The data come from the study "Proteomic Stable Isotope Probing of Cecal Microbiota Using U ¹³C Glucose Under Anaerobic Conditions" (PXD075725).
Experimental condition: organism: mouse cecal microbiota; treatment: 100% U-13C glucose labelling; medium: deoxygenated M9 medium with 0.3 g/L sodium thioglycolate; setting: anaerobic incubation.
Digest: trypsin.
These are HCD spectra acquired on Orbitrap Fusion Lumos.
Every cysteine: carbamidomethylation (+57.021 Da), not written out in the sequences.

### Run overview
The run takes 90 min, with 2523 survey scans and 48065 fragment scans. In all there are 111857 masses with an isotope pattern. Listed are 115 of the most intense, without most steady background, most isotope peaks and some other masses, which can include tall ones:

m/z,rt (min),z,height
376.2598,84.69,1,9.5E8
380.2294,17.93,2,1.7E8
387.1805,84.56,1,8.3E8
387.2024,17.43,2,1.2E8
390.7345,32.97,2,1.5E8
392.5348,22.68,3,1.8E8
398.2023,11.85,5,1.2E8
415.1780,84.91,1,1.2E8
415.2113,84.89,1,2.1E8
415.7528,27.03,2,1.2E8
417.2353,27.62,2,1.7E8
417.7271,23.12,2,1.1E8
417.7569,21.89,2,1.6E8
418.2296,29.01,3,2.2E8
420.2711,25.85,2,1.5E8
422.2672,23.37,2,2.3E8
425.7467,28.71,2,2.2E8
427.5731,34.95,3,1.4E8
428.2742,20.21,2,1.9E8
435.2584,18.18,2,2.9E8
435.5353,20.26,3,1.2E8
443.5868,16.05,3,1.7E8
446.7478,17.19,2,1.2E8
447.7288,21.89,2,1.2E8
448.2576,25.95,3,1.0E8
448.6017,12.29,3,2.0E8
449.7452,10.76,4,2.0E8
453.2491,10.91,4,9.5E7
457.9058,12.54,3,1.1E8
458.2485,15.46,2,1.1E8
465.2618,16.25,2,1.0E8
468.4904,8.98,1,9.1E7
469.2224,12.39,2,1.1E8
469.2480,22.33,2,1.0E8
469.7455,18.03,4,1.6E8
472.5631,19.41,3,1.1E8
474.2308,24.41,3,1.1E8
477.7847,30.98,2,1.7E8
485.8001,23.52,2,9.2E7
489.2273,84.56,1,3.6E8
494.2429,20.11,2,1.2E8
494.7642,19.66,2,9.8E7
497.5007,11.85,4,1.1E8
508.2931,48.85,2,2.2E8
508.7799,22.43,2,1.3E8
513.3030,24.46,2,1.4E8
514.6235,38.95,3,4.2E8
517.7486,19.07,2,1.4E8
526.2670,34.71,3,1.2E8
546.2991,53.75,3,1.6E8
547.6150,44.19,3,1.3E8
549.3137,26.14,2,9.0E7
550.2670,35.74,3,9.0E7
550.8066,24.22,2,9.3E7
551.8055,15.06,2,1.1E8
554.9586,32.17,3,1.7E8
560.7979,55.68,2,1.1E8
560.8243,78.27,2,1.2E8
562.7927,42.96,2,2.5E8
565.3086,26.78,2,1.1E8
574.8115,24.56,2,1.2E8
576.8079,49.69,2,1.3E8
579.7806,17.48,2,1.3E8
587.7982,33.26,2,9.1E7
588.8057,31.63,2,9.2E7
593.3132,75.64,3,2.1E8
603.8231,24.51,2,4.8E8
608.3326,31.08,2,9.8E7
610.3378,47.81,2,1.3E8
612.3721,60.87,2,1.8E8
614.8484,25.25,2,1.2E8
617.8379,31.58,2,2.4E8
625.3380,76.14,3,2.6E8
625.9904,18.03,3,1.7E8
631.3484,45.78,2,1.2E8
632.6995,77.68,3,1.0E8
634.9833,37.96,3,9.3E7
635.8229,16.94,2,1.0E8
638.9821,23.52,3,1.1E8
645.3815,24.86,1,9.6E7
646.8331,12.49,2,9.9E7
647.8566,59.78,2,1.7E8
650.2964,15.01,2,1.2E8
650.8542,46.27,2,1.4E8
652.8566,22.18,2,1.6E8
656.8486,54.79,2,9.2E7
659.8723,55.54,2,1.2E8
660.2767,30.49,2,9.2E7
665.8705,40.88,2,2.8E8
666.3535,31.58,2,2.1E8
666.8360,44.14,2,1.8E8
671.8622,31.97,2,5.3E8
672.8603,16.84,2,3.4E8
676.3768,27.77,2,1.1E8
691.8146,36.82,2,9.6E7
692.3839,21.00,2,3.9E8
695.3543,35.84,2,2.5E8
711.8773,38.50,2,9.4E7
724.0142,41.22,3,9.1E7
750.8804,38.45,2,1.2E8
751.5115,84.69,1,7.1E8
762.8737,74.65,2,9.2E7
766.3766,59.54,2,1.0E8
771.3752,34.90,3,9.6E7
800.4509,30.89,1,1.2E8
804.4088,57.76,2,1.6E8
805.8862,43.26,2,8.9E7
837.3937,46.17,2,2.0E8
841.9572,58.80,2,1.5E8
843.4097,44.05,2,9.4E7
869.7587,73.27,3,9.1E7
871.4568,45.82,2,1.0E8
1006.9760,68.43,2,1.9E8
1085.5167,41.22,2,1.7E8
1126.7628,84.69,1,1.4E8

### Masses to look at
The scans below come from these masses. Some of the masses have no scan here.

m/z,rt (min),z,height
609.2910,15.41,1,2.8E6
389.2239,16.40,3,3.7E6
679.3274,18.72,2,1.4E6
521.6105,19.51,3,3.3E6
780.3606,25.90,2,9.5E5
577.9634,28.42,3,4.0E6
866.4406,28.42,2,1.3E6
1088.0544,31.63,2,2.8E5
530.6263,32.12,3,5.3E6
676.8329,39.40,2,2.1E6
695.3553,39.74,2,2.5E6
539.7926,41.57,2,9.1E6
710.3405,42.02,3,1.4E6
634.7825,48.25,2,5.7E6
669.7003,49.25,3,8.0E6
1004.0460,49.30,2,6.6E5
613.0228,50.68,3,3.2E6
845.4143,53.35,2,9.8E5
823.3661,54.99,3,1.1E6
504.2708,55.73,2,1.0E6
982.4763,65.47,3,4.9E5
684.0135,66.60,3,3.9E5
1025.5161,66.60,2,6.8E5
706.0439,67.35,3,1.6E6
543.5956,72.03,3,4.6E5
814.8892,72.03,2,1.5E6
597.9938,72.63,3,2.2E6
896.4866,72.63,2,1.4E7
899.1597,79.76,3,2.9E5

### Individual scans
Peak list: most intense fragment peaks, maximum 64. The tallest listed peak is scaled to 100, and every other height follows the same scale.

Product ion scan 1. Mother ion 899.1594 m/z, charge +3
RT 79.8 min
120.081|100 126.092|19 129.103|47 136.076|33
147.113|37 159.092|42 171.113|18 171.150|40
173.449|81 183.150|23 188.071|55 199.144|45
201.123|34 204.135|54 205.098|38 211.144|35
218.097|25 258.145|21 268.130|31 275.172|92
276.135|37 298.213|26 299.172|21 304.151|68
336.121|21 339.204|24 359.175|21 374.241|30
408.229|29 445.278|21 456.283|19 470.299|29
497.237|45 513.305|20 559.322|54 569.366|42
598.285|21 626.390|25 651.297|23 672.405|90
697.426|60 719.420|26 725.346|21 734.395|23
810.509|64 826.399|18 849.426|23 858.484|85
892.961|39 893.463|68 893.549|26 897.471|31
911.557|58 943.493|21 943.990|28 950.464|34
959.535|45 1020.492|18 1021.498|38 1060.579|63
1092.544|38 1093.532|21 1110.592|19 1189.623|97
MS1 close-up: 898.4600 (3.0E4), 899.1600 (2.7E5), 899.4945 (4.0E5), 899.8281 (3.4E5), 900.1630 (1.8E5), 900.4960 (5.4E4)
Peptide: VVVTGLGAITPIGNDVETTWLNAVAGK
ID confidence: 99%
Not ruled out: none
Fragment annotation: y1 147.113; y2 204.135; y3 275.172; y4 374.241; y5 445.278; y6 559.322; y7 672.405; y8 858.484; y9 959.535; y10 1060.579; y11 1189.623; y17++ 892.961; y18++ 943.493; b2 199.144; b3 298.213; b5 456.283; b6 569.366; b7 626.390; b8 697.426; b9 810.509; b10 911.557; y1-H2O 129.103; y3-NH3 258.145; b10-H2O 893.549; a2 171.150; internal GL 171.113; internal PI-CO 183.150; internal VT 201.123; internal PI 211.144; internal LNA 299.172; internal PIGND 497.237; imm W 159.092; y17++ M+1 893.463; y18++ M+1 943.990

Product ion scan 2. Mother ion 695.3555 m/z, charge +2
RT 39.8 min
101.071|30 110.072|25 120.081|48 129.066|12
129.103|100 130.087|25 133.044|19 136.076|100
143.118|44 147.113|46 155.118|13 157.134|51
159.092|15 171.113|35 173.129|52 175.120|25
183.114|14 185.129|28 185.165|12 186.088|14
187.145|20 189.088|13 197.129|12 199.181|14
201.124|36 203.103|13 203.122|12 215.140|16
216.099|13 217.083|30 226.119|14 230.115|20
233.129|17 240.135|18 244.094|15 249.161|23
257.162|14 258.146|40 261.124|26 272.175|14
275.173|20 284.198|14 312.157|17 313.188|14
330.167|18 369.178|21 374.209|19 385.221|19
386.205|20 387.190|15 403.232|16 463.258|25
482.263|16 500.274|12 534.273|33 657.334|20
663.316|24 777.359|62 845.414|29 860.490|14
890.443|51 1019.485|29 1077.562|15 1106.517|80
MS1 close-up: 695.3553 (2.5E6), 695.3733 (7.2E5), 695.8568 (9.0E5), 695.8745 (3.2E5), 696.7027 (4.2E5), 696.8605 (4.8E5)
Peptide: LGISELNEMQQK
ID confidence: 99%
Not ruled out: none
Fragment annotation: y1 147.113; y2 275.173; y3 403.232; y4 534.273; y5 663.316; y6 777.359; y7 890.443; y8 1019.485; y9 1106.517; b2 171.113; b3 284.198; b5 500.274; y1-H2O 129.103; y1-NH3 130.087; y2-H2O 257.162; y2-NH3 258.146; y3-H2O 385.221; y3-NH3 386.205; b5-H2O 482.263; a2 143.118; internal ISE-H2O 312.157; internal ISE 330.167; internal GISE 387.190; imm Q 101.071

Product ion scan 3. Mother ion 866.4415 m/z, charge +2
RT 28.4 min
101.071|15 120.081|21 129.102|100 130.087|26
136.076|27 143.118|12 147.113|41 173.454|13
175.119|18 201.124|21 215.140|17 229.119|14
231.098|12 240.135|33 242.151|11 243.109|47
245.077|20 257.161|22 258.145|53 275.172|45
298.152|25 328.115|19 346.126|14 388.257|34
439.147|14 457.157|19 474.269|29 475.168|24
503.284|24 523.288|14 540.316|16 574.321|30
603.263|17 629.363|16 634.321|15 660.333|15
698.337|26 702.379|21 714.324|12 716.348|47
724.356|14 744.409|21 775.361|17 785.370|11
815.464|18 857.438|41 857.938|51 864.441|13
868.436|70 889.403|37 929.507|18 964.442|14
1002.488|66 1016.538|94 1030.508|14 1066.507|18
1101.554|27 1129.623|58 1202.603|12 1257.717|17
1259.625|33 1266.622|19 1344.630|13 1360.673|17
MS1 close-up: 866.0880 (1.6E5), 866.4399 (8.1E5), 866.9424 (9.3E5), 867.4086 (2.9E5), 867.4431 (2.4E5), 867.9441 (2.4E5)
Peptide: EDTEKISNLQADIQK
ID confidence: 99%
Not ruled out: none
Fragment annotation: y1 147.113; y2 275.172; y3 388.257; y4 503.284; y5 574.321; y6 702.379; y7 815.464; y8 929.507; y9 1016.538; y10 1129.623; y11 1257.717; y11++ 629.363; y13++ 744.409; b2 245.077; b3 346.126; b4 475.168; b5 603.263; b6 716.348; b9 1030.508; b12 1344.630; y1-H2O 129.102; y1-NH3 130.087; y2-H2O 257.161; y2-NH3 258.145; b3-H2O 328.115; b4-H2O 457.157; b6-H2O 698.337; b7-H2O 785.370; precursor-H2O++ 857.438; precursor-NH3++ 857.938; internal IS 201.124; internal DI 229.119; internal TE 231.098; internal LQ 242.151; imm Q 101.071

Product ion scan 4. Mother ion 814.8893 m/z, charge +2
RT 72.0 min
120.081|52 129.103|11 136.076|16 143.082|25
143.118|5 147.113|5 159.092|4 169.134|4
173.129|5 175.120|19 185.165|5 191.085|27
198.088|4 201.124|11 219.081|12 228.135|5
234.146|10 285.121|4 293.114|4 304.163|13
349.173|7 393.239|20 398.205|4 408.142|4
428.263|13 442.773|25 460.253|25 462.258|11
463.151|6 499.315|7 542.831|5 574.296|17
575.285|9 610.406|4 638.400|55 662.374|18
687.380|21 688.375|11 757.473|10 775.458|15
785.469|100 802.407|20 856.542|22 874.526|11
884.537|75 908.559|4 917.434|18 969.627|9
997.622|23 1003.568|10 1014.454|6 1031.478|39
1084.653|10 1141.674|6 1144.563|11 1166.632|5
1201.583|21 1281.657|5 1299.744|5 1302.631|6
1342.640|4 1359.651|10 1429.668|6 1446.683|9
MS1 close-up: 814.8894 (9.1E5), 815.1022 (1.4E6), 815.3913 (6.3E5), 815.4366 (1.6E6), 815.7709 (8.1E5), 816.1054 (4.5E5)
Peptide: SMEDYEVISILDSK
ID confidence: 99%
Not ruled out: none
Fragment annotation: y1 147.113; y2 234.146; y3 349.173; y4 462.258; y6 662.374; y7 775.458; y8 874.526; y9 1003.568; y10 1166.632; y11 1281.657; b2 219.081; b4 463.151; y1-H2O 129.103; a2 191.085; imm Y 136.076
Likely interfering peptide: RVTAPLFVLSGTGLNDDLNGVER [z=3] - y1 175.120; y2 304.163; b4 428.263; y4 460.253; y5 574.296; b6 638.400; y6 687.380; b7 785.469; y7 802.407; b8 884.537; y8 917.434; b9 997.622; y9 1031.478; b10 1084.653; b11 1141.674; y10 1144.563; y11 1201.583; b13 1299.744; y12 1302.631; y13 1359.651; y14 1446.683

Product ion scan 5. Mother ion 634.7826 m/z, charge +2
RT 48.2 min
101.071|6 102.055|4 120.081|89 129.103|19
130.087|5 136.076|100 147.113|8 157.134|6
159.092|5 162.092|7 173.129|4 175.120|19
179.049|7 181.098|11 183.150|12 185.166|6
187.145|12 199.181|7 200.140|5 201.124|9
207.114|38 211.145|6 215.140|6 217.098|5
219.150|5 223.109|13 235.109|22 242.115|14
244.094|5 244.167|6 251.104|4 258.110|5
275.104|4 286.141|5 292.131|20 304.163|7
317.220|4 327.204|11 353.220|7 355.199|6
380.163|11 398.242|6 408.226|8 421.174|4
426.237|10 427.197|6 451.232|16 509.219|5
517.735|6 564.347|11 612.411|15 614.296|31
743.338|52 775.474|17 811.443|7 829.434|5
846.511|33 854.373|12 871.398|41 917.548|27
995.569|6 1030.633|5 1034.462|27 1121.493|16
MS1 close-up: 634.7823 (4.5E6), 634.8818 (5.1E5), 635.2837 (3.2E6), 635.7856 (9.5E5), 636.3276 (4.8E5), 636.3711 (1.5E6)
Peptide: FSYQEYFER
ID confidence: 99%
Not ruled out: none
Fragment annotation: y1 175.120; y2 304.163; y3 451.232; y4 614.296; y5 743.338; y6 871.398; y7 1034.462; y7++ 517.735; y8 1121.493; b2 235.109; y6-NH3 854.373; y6-H2O++ 427.197; y7-NH3++ 509.219; b2-H2O 217.098; b3-H2O 380.163; a2 207.114; internal SY-CO 223.109; internal SY 251.104; internal QE 258.110; internal YQ 292.131; internal YQE 421.174; imm Q 101.071; imm E 102.055; imm F 120.081; imm Y 136.076

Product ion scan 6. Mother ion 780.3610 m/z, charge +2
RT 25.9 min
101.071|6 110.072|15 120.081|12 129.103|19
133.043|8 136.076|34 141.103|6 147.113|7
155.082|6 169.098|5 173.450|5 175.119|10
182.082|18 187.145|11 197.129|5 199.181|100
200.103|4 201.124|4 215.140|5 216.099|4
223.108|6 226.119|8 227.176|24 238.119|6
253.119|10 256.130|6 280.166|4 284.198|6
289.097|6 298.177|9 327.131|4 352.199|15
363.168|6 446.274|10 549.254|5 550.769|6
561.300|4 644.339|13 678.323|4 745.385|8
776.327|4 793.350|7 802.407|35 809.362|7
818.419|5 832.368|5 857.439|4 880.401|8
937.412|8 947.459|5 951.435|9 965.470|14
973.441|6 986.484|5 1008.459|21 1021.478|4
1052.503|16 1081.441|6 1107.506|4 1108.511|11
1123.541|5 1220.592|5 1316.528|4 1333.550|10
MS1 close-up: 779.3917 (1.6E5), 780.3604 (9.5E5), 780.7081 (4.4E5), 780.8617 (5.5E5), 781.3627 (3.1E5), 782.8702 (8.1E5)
Peptide: IIGDNTNKYCQAY
ID confidence: 75%
Not ruled out: none of these, probability 25%
Fragment annotation: y1 182.082; y2 253.119; y6 832.368; y11 1333.550; b2 227.176; b3 284.198; y3-H2O 363.168; y11-NH3 1316.528; a2 199.181; imm Q 101.071; imm C(cam) 133.043; imm Y 136.076

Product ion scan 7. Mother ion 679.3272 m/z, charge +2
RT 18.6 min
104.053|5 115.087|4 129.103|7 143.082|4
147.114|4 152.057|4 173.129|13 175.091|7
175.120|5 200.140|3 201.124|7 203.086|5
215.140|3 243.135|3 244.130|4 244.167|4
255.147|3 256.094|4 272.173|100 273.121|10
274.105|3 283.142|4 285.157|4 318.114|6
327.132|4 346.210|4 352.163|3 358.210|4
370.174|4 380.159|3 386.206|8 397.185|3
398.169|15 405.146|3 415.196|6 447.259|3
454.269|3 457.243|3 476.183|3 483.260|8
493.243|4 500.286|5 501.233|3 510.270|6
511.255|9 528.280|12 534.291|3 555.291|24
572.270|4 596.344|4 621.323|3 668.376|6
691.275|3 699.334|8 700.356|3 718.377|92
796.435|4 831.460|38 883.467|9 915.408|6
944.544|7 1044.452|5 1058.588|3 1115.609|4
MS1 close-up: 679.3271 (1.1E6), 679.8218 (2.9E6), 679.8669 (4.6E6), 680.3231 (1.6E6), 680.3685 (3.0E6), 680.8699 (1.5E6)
Peptide: SLIESEPDNEPK
ID confidence: 90%
Not ruled out: none
Fragment annotation: y1 147.114; y2 244.167; y6 699.334; y8 915.408; y9 1044.452; b2 201.124; y1-H2O 129.103; a2 173.129

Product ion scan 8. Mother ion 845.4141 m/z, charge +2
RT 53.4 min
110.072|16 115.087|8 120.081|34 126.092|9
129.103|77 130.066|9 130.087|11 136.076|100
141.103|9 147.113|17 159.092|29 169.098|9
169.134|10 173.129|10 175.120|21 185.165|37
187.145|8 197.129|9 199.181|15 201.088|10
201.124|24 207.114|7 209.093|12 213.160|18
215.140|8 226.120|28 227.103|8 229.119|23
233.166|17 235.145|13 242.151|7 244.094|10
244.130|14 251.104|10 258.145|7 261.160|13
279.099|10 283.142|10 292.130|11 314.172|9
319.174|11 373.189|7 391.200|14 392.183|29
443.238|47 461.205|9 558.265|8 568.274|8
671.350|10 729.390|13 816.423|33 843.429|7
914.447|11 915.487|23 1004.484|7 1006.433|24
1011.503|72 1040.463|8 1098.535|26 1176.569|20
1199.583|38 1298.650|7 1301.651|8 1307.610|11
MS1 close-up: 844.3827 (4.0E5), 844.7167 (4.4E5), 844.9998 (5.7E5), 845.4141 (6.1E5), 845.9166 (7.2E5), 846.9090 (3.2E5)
Peptide: IDYVTSPGWIDGPGGR
ID confidence: 99%
Not ruled out: none
Fragment annotation: y1 175.120; y5 443.238; y6 558.265; y7 671.350; y9 914.447; y10 1011.503; y11 1098.535; y12 1199.583; y13 1298.650; b2 229.119; b3 392.183; a2 201.124; imm Y 136.076; imm W 159.092

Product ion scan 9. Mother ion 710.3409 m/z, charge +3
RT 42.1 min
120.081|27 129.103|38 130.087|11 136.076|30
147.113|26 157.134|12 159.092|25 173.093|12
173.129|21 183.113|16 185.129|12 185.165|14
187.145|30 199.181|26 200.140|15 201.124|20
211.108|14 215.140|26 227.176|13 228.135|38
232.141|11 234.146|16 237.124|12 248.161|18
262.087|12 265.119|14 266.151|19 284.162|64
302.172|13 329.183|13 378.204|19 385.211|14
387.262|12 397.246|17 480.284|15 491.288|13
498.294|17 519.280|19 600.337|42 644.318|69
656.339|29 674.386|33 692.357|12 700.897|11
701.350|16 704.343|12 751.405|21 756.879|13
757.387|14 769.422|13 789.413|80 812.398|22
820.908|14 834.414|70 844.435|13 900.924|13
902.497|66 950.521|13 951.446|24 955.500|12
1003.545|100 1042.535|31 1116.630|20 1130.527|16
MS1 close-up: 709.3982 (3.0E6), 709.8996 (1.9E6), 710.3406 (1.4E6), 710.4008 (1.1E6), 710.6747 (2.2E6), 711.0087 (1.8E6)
Peptide: LNTCQEANGVSWLHGEVSK
ID confidence: 99%
Not ruled out: none
Fragment annotation: y1 147.113; y2 234.146; y5 519.280; y6 656.339; y7 769.422; y7++ 385.211; y8 955.500; y9 1042.535; y13++ 692.357; y14++ 756.879; y15++ 820.908; y16++ 900.924; y17++ 951.446; b2 228.135; b3 329.183; y1-H2O 129.103; y1-NH3 130.087; y7-H2O 751.405; y15-NH3++ 812.398; b2-NH3 211.108; a2 200.140; precursor-H2O+++ 704.343; imm W 159.092; y14++ M+1 757.387

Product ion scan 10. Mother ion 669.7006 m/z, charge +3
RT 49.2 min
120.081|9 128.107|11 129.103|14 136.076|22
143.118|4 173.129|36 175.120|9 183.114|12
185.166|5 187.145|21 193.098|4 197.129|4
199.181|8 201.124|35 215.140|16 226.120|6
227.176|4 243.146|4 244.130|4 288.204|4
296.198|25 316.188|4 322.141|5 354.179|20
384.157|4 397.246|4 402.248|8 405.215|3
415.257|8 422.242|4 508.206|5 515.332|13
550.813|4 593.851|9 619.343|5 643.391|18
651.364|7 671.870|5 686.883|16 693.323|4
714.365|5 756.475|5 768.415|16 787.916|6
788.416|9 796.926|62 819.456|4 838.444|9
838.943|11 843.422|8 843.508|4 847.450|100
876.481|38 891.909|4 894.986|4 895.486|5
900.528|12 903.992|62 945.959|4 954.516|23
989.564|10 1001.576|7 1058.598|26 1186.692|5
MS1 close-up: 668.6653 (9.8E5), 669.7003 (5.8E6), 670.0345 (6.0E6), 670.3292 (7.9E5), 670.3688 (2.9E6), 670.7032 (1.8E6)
Peptide: VTITGYADKGTGSLQLNLR
ID confidence: 99%
Not ruled out: none
Fragment annotation: y1 175.120; y2 288.204; y3 402.248; y4 515.332; y5 643.391; y6 756.475; y7 843.508; y8 900.528; y9 1001.576; y10 1058.598; y11 1186.692; y11++ 593.851; y12++ 651.364; y13++ 686.883; y14++ 768.415; y15++ 796.926; y16++ 847.450; y17++ 903.992; y18++ 954.516; b2 201.124; b4 415.257; y15-H2O++ 787.916; y15-NH3++ 788.416; y16-H2O++ 838.444; y16-NH3++ 838.943; y17-H2O++ 894.986; y17-NH3++ 895.486; b2-H2O 183.114; b3-H2O 296.198; b4-H2O 397.246; a2 173.129; internal TI-CO 187.145; internal TI-H2O 197.129; internal TI 215.140; internal DK 244.130; internal TIT 316.188; internal TGY 322.141; imm Y 136.076

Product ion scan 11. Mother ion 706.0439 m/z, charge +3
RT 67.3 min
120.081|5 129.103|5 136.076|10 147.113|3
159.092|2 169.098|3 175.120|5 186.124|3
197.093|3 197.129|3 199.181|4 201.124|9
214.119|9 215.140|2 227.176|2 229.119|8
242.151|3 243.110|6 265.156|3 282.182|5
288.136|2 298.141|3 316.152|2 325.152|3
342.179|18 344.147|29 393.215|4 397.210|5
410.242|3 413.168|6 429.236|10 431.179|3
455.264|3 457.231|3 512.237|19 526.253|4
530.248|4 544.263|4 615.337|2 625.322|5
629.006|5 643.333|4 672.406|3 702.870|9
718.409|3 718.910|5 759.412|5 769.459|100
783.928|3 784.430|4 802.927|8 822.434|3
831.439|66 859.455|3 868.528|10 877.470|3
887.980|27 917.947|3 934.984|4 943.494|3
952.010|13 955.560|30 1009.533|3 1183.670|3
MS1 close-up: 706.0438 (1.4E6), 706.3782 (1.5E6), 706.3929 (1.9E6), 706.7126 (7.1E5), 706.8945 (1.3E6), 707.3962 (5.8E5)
Peptide: VNQIGSLTETLRAVEMAQR
ID confidence: 90%
Not ruled out: none
Fragment annotation: y1 175.120; y12++ 702.870; y13++ 759.412; y14++ 802.927; y15++ 831.439; y16++ 887.980; y17++ 952.010; b2 214.119; b3 342.179; b4 455.264; y15-H2O++ 822.434; b2-NH3 197.093; b3-NH3 325.152; a2 186.124
Likely interfering peptide: LDDISVPGVDLIR [z=2] - b2 229.119; b3 344.147; b4 457.231; b5 544.263; b6 643.333; y6 672.406; y7 769.459; y8 868.528; y9 955.560; y11 1183.670

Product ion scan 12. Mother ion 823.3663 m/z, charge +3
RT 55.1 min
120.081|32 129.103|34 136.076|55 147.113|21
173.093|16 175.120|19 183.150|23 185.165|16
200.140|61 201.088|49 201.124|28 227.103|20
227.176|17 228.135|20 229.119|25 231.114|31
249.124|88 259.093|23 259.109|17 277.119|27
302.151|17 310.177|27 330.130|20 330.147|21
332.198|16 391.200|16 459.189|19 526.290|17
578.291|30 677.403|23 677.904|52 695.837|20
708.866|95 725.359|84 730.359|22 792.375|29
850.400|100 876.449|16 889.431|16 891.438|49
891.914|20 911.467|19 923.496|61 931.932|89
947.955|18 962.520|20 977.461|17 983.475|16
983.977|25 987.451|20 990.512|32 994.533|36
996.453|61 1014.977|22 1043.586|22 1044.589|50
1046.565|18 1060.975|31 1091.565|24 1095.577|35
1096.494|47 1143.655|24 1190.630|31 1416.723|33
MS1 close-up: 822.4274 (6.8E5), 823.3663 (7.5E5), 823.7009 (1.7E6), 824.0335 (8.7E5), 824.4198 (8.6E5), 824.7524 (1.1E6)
Peptide: EFAEEYGCEYVEGGRPWVYK
ID confidence: 99%
Not ruled out: none
Fragment annotation: y1 147.113; y2 310.177; y8 962.520; y9 1091.565; y10 1190.630; y14++ 850.400; y15++ 931.932; y16++ 996.453; y17++ 1060.975; y18++ 1096.494; b2 277.119; y1-H2O 129.103; y16-H2O++ 987.451; b2-H2O 259.109; b3-H2O 330.147; b4-H2O 459.189; a2 249.124; internal AEE 330.130; imm F 120.081; imm Y 136.076
Likely interfering peptide: NLPESLVVTSVDDAGK [z=2] - b2 228.135; y8 792.375; y9 891.438; y10 990.512; y14 1416.723

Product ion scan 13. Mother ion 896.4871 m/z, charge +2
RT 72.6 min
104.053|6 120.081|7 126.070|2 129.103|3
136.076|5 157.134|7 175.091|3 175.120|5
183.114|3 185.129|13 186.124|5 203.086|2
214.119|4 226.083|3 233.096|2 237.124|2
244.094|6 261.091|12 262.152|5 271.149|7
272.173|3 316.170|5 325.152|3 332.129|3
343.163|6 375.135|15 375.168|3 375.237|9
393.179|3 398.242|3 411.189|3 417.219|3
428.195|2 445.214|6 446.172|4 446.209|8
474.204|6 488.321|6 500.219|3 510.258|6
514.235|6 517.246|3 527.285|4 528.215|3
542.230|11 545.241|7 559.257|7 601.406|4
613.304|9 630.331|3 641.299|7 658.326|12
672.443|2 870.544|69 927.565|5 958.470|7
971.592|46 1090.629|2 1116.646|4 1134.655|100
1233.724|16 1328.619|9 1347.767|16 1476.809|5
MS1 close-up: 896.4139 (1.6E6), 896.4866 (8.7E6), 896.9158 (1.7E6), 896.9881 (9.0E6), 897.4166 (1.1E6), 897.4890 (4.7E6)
Peptide: LAMENVYTPTALILSR
ID confidence: 99%
Not ruled out: none
Fragment annotation: y1 175.120; y2 262.152; y3 375.237; y4 488.321; y5 601.406; y6 672.443; y8 870.544; y9 971.592; y10 1134.655; y11 1233.724; y12 1347.767; y13 1476.809; b2 185.129; b3 316.170; b4 445.214; b5 559.257; b6 658.326; y10-H2O 1116.646; b5-NH3 542.230; b6-NH3 641.299; a2 157.134; a4 417.219; a6 630.331; internal AM-CO 175.091; internal NV-CO 186.124; internal AM 203.086; internal NV 214.119; internal EN-H2O 226.083; internal ME-CO 233.096; internal EN 244.094; internal ME 261.091; internal ENV-H2O 325.152; internal AME 332.129; internal ENV 343.163; internal MEN 375.135; internal AMEN 446.172; internal MENV 474.204; imm M 104.053; imm Y 136.076

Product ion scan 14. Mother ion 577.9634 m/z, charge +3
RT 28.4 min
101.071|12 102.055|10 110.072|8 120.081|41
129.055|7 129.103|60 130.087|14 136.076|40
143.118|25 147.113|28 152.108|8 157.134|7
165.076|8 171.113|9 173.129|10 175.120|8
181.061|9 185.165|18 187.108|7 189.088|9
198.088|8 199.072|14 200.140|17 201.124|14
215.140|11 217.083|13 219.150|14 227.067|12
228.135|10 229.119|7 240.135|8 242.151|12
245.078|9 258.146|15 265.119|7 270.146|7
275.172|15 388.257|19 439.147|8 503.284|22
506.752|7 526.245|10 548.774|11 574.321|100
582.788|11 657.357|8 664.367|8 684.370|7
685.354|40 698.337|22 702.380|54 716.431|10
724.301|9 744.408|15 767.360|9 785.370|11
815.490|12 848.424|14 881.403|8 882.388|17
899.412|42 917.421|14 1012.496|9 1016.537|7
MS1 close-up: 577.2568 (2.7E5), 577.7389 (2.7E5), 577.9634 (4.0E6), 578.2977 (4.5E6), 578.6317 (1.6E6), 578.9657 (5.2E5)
Same neutral mass as scan 3, in a different charge state and at about the same time. The peaks in common include that scan's y1, y2, y3, y4, y5, y6, y9 and y13++.
Peptide: EDTEKISNLQADIQK
ID confidence: 99%
Not ruled out: none
Fragment annotation: y1 147.113; y2 275.172; y3 388.257; y4 503.284; y5 574.321; y6 702.380; y9 1016.537; y13++ 744.408; b2 245.078; b8 917.421; y1-H2O 129.103; y1-NH3 130.087; y2-NH3 258.146; y6-H2O 684.370; y6-NH3 685.354; b2-H2O 227.067; b6-H2O 698.337; b7-H2O 785.370; b8-H2O 899.412; b9-H2O 1012.496; b9-H2O++ 506.752; a1 102.055; a2 217.083; internal IS-CO 173.129; internal NL-CO 200.140; internal IS 201.124; internal NL 228.135; internal DI 229.119; internal LQ 242.151; imm Q 101.071

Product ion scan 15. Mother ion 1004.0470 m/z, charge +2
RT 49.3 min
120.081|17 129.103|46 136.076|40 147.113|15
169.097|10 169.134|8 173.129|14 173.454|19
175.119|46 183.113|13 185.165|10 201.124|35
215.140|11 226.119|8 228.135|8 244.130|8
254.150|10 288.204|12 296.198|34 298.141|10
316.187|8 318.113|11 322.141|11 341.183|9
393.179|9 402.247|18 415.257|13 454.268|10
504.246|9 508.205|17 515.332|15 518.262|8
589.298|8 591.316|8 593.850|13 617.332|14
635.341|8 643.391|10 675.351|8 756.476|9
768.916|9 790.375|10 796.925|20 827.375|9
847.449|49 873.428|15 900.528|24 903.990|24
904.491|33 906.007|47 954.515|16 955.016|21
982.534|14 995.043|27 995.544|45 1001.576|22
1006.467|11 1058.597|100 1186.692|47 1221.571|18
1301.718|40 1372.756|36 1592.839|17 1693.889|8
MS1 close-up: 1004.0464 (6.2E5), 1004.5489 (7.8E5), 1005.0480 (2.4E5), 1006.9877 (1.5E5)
Same neutral mass as scan 10, in a different charge state and at about the same time. Recurring here: scan 10's y9, y10, y11, y11++, y15++, y16++, y17++ and y18++.
Peptide: VTITGYADKGTGSLQLNLR
ID confidence: 99%
Not ruled out: none
Fragment annotation: y1 175.119; y2 288.204; y3 402.247; y4 515.332; y5 643.391; y6 756.476; y8 900.528; y9 1001.576; y10 1058.597; y11 1186.692; y11++ 593.850; y12 1301.718; y13 1372.756; y15 1592.839; y15++ 796.925; y16 1693.889; y16++ 847.449; y17++ 903.990; y18++ 954.515; b2 201.124; b4 415.257; b6 635.341; b2-H2O 183.113; b3-H2O 296.198; b5-H2O 454.268; b6-H2O 617.332; a2 173.129; precursor-H2O++ 995.043; precursor-NH3++ 995.544; internal TI 215.140; internal LN 228.135; internal DK 244.130; internal TIT 316.187; internal TGY 322.141; internal TGYA 393.179; imm Y 136.076; y17++ M+1 904.491; y18++ M+1 955.016

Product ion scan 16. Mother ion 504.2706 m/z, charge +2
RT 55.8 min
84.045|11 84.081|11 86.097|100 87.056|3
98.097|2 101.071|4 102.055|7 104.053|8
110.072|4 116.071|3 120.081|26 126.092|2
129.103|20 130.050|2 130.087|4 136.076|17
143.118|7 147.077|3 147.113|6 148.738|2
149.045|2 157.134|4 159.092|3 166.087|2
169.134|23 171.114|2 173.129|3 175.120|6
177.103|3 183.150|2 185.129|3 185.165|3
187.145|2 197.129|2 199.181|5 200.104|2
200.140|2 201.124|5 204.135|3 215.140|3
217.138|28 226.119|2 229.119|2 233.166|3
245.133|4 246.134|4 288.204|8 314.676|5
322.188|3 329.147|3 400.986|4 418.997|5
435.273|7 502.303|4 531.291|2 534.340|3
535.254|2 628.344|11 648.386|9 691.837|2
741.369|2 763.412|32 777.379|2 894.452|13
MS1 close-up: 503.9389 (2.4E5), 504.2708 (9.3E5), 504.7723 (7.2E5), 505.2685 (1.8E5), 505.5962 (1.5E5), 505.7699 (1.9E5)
Peptide: IMDNVLRF
ID confidence: 99%
Not ruled out: none
Fragment annotation: y1 166.087; y2 322.188; y3 435.273; y4 534.340; y5 648.386; y6 763.412; y7 894.452; b2 245.133; a2 217.138; internal DNV 329.147; imm L/I 86.097; imm N 87.056; imm M 104.053; imm F 120.081

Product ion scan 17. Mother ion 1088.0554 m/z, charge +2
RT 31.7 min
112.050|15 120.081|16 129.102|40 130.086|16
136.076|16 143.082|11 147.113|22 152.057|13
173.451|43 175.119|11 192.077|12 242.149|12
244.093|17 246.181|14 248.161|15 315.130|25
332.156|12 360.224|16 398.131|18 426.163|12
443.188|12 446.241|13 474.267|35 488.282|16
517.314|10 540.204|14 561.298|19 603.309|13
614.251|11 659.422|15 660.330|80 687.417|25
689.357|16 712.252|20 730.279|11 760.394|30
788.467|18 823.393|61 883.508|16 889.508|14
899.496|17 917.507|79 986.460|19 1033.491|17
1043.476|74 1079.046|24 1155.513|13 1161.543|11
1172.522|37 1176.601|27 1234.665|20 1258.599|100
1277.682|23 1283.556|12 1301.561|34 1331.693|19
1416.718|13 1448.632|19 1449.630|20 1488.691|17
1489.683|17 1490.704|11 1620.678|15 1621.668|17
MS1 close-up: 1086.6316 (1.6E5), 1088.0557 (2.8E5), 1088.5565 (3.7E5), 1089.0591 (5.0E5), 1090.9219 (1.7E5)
Peptide: KLGAFGLTEPGAGTDAQGQQTK
ID confidence: 99%
Not ruled out: none
Fragment annotation: y1 147.113; y2 248.161; y5 561.298; y6 689.357; y7 760.394; y10 1033.491; y12 1161.543; y13 1258.599; y15 1488.691; b5 517.314; b7 687.417; b8 788.467; b9 917.507; y1-H2O 129.102; y1-NH3 130.086; b9-H2O 899.496; a7 659.422; a9 889.508; precursor-H2O++ 1079.046; internal LGA 242.149; internal DAQ 315.130; imm F 120.081; y15 M+1 1489.683

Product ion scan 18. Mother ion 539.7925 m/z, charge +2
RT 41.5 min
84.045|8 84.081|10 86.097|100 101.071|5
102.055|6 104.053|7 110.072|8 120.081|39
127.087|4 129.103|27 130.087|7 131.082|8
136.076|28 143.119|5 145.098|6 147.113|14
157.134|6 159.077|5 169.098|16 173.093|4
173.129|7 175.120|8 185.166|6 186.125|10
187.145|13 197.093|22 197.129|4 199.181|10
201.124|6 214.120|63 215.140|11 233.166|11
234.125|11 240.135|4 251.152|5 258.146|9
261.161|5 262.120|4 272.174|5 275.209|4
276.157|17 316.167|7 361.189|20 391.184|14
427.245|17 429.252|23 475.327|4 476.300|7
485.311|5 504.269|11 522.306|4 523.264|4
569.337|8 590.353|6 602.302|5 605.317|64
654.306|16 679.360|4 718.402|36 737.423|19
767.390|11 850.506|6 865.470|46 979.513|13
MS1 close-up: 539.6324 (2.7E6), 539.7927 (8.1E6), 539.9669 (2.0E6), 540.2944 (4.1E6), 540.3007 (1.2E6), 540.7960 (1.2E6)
Peptide: VNFITLDEK
ID confidence: 99%
Not ruled out: none
Fragment annotation: y1 147.113; y2 276.157; y3 391.184; y4 504.269; y5 605.317; y6 718.402; y7 865.470; y8 979.513; b2 214.120; b3 361.189; y1-H2O 129.103; y1-NH3 130.087; y2-H2O 258.146; b2-NH3 197.093; a2 186.125; internal IT-CO 187.145; internal IT-H2O 197.129; internal IT 215.140; internal FI-CO 233.166; internal NF-CO 234.125; internal FI 261.161; internal NF 262.120; imm E-H2O 84.045; imm K-NH3 84.081; imm L/I 86.097; imm E 102.055; imm F 120.081

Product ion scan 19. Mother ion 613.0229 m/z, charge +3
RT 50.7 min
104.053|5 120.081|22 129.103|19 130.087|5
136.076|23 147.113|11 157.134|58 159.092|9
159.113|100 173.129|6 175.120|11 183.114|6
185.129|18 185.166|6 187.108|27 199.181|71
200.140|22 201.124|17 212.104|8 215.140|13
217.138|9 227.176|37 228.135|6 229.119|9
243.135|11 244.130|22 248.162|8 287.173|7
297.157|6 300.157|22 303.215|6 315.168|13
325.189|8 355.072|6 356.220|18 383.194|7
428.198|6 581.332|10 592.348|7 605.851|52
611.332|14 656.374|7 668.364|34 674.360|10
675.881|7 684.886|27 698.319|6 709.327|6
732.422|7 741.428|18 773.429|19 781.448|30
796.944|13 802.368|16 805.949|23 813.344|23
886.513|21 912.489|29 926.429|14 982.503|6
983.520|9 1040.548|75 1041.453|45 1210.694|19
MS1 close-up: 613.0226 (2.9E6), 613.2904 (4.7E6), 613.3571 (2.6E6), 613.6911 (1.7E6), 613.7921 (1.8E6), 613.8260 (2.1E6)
Peptide: LLELGTPNIIVQNEKR
ID confidence: 99%
Not ruled out: none
Fragment annotation: y1 175.120; y2 303.215; y5 674.360; y6 773.429; y7 886.513; y10 1210.694; y10++ 605.851; y11++ 656.374; y12++ 684.886; y13++ 741.428; y14++ 805.949; b2 227.176; b3 356.220; y12-H2O++ 675.881; y13-H2O++ 732.422; y14-H2O++ 796.944; a2 199.181; internal ELG 300.157; internal PNI 325.189
Likely interfering peptide: SVGAMLSGYITK [z=2] - y1 147.113; b2 187.108; b3 244.130; y2 248.162; b4 315.168; y5 581.332; y6 668.364; y7 781.448; y8 912.489; y10 1040.548

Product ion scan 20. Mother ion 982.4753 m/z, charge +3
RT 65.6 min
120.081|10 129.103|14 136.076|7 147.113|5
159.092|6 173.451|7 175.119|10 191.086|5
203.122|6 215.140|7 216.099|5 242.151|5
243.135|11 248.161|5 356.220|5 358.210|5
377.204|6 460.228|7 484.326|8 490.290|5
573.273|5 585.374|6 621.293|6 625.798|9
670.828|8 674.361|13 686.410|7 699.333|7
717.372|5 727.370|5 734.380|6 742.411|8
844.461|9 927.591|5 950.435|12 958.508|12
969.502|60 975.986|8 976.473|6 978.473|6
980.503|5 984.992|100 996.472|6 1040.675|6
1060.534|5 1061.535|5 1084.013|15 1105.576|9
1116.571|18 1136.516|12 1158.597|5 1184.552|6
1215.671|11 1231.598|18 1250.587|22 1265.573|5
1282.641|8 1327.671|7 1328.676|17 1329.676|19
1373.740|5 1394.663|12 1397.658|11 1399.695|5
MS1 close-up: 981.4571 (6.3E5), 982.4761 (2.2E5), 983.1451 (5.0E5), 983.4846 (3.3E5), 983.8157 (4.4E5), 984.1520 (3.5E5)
Peptide: SMTSGSYITKPELQADMFNGITINGNR
ID confidence: 90%
Not ruled out: none
Fragment annotation: y1 175.119; y4 460.228; y6 674.361; y8 844.461; y9 958.508; y10 1105.576; y20++ 1116.571; b12-NH3 1265.573; a2 191.086; precursor-H2O+++ 976.473; imm F 120.081; imm Y 136.076
Likely interfering peptide: ELLSQYDFPGDDTPIVR [z=2] - b2 243.135; b3 356.220; y4 484.326; y5 585.374; y9 969.502; b8 996.472; y11 1231.598; y12 1394.663

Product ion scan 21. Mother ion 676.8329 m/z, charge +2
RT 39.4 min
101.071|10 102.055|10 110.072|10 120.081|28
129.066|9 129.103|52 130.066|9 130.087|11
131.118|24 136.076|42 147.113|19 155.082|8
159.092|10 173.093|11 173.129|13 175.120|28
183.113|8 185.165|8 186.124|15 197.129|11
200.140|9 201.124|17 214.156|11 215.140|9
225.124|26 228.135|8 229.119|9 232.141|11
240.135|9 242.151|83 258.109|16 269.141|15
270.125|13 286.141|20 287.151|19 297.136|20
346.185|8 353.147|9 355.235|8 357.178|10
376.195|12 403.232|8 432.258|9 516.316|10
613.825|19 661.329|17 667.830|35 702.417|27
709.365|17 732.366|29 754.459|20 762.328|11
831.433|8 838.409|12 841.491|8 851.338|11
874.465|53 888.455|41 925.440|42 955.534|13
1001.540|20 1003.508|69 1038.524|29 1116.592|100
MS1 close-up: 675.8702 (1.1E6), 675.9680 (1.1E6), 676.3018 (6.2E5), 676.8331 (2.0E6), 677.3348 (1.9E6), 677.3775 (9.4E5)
Peptide: QWLSENYTVGR
ID confidence: 99%
Not ruled out: none
Fragment annotation: y1 175.120; y2 232.141; y4 432.258; y6 709.365; y7 838.409; y8 925.440; y9 1038.524; y6-H2O++ 346.185; b2-H2O 297.136; a1 101.071; a2 287.151; precursor-H2O++ 667.830; imm E 102.055; imm Y 136.076; imm W 159.092
Likely interfering peptide: IGDINSPVLVGGGR [z=2] - b3 286.141; y8 754.459; y9 841.491; y10 955.534

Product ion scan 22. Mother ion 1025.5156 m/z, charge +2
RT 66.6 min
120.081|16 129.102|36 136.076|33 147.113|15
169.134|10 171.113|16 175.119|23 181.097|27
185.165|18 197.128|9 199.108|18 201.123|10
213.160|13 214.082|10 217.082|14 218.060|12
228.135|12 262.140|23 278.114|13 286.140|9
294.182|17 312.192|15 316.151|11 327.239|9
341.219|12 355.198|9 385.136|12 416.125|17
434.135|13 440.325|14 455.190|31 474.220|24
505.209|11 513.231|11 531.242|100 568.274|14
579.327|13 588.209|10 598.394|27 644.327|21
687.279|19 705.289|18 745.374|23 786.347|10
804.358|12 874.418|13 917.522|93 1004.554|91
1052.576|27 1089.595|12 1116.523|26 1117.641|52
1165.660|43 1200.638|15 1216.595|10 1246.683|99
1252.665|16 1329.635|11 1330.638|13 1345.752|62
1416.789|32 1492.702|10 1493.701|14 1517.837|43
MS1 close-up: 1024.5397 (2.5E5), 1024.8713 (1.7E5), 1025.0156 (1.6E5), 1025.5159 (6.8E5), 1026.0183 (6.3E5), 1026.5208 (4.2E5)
Peptide: GCSEVTAVELSPIQSGFIR
ID confidence: 99%
Not ruled out: none
Fragment annotation: y1 175.119; y5 579.327; y8 917.522; y9 1004.554; y10 1117.641; y11 1246.683; y12 1345.752; y13 1416.789; y14 1517.837; b2 218.060; b4 434.135; b7 705.289; b8 804.358; b4-H2O 416.125; b7-H2O 687.279; b8-H2O 786.347; internal AV 171.113; internal VT 201.123; internal SE 217.082; internal SEV 316.151; imm F 120.081

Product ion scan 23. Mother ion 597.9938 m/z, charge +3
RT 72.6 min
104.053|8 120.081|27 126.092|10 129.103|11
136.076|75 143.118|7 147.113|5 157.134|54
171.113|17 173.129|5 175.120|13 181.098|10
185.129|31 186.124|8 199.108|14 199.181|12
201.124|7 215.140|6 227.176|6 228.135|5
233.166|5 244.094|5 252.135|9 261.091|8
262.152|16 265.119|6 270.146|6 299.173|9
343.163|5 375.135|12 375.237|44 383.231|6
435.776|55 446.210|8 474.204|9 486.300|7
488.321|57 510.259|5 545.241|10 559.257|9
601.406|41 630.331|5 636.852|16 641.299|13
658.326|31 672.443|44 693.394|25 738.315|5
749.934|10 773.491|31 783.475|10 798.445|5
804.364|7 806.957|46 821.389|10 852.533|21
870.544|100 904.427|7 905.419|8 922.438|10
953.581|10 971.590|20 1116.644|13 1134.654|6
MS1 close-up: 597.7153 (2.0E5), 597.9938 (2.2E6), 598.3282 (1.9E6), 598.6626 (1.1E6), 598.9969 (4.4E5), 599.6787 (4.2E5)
Same neutral mass as scan 13, in a different charge state and at about the same time. Shared peaks include scan 13's y2, y3, y4, y5, y6, y8, y9 and y10.
Peptide: LAMENVYTPTALILSR
ID confidence: 99%
Not ruled out: none
Fragment annotation: y1 175.120; y2 262.152; y3 375.237; y4 488.321; y5 601.406; y6 672.443; y7 773.491; y8 870.544; y8++ 435.776; y9 971.590; y9++ 486.300; y10 1134.654; b2 185.129; b5 559.257; b6 658.326; b7 821.389; b8 922.438; y8-H2O 852.533; y9-H2O 953.581; y10-H2O 1116.644; b6-NH3 641.299; b7-NH3 804.364; b8-H2O 904.427; b8-NH3 905.419; a2 157.134; a6 630.331; internal TP-CO 171.113; internal LS-CO 173.129; internal TP-H2O 181.098; internal TP 199.108; internal LI-CO 199.181; internal LS 201.124; internal LI 227.176; internal EN 244.094; internal PTA-H2O 252.135; internal ME 261.091; internal YT 265.119; internal PTA 270.146; internal ENV 343.163; internal MEN 375.135; internal PTAL 383.231; internal MENV 474.204; imm M 104.053; imm Y 136.076

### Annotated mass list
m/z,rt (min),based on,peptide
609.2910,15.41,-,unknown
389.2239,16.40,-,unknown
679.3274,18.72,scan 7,SLIESEPDNEPK
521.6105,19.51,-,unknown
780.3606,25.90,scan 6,IIGDNTNKYCQAY (uncertain)
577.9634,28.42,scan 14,EDTEKISNLQADIQK
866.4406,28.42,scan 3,EDTEKISNLQADIQK
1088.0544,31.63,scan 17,KLGAFGLTEPGAGTDAQGQQTK
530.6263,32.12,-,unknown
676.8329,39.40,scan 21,QWLSENYTVGR
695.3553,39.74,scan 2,LGISELNEMQQK
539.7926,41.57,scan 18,VNFITLDEK
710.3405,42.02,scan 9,LNTCQEANGVSWLHGEVSK
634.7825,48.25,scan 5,FSYQEYFER
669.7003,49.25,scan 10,VTITGYADKGTGSLQLNLR
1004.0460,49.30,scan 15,VTITGYADKGTGSLQLNLR
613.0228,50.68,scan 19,LLELGTPNIIVQNEKR
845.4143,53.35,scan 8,IDYVTSPGWIDGPGGR
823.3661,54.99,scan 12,EFAEEYGCEYVEGGRPWVYK
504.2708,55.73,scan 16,IMDNVLRF
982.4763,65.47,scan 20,SMTSGSYITKPELQADMFNGITINGNR
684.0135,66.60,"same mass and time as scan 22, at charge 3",GCSEVTAVELSPIQSGFIR
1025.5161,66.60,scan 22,GCSEVTAVELSPIQSGFIR
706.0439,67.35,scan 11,VNQIGSLTETLRAVEMAQR
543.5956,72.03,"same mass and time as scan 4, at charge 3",SMEDYEVISILDSK
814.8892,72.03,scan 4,SMEDYEVISILDSK
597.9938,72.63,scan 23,LAMENVYTPTALILSR
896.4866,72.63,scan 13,LAMENVYTPTALILSR
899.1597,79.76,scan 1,VVVTGLGAITPIGNDVETTWLNAVAGK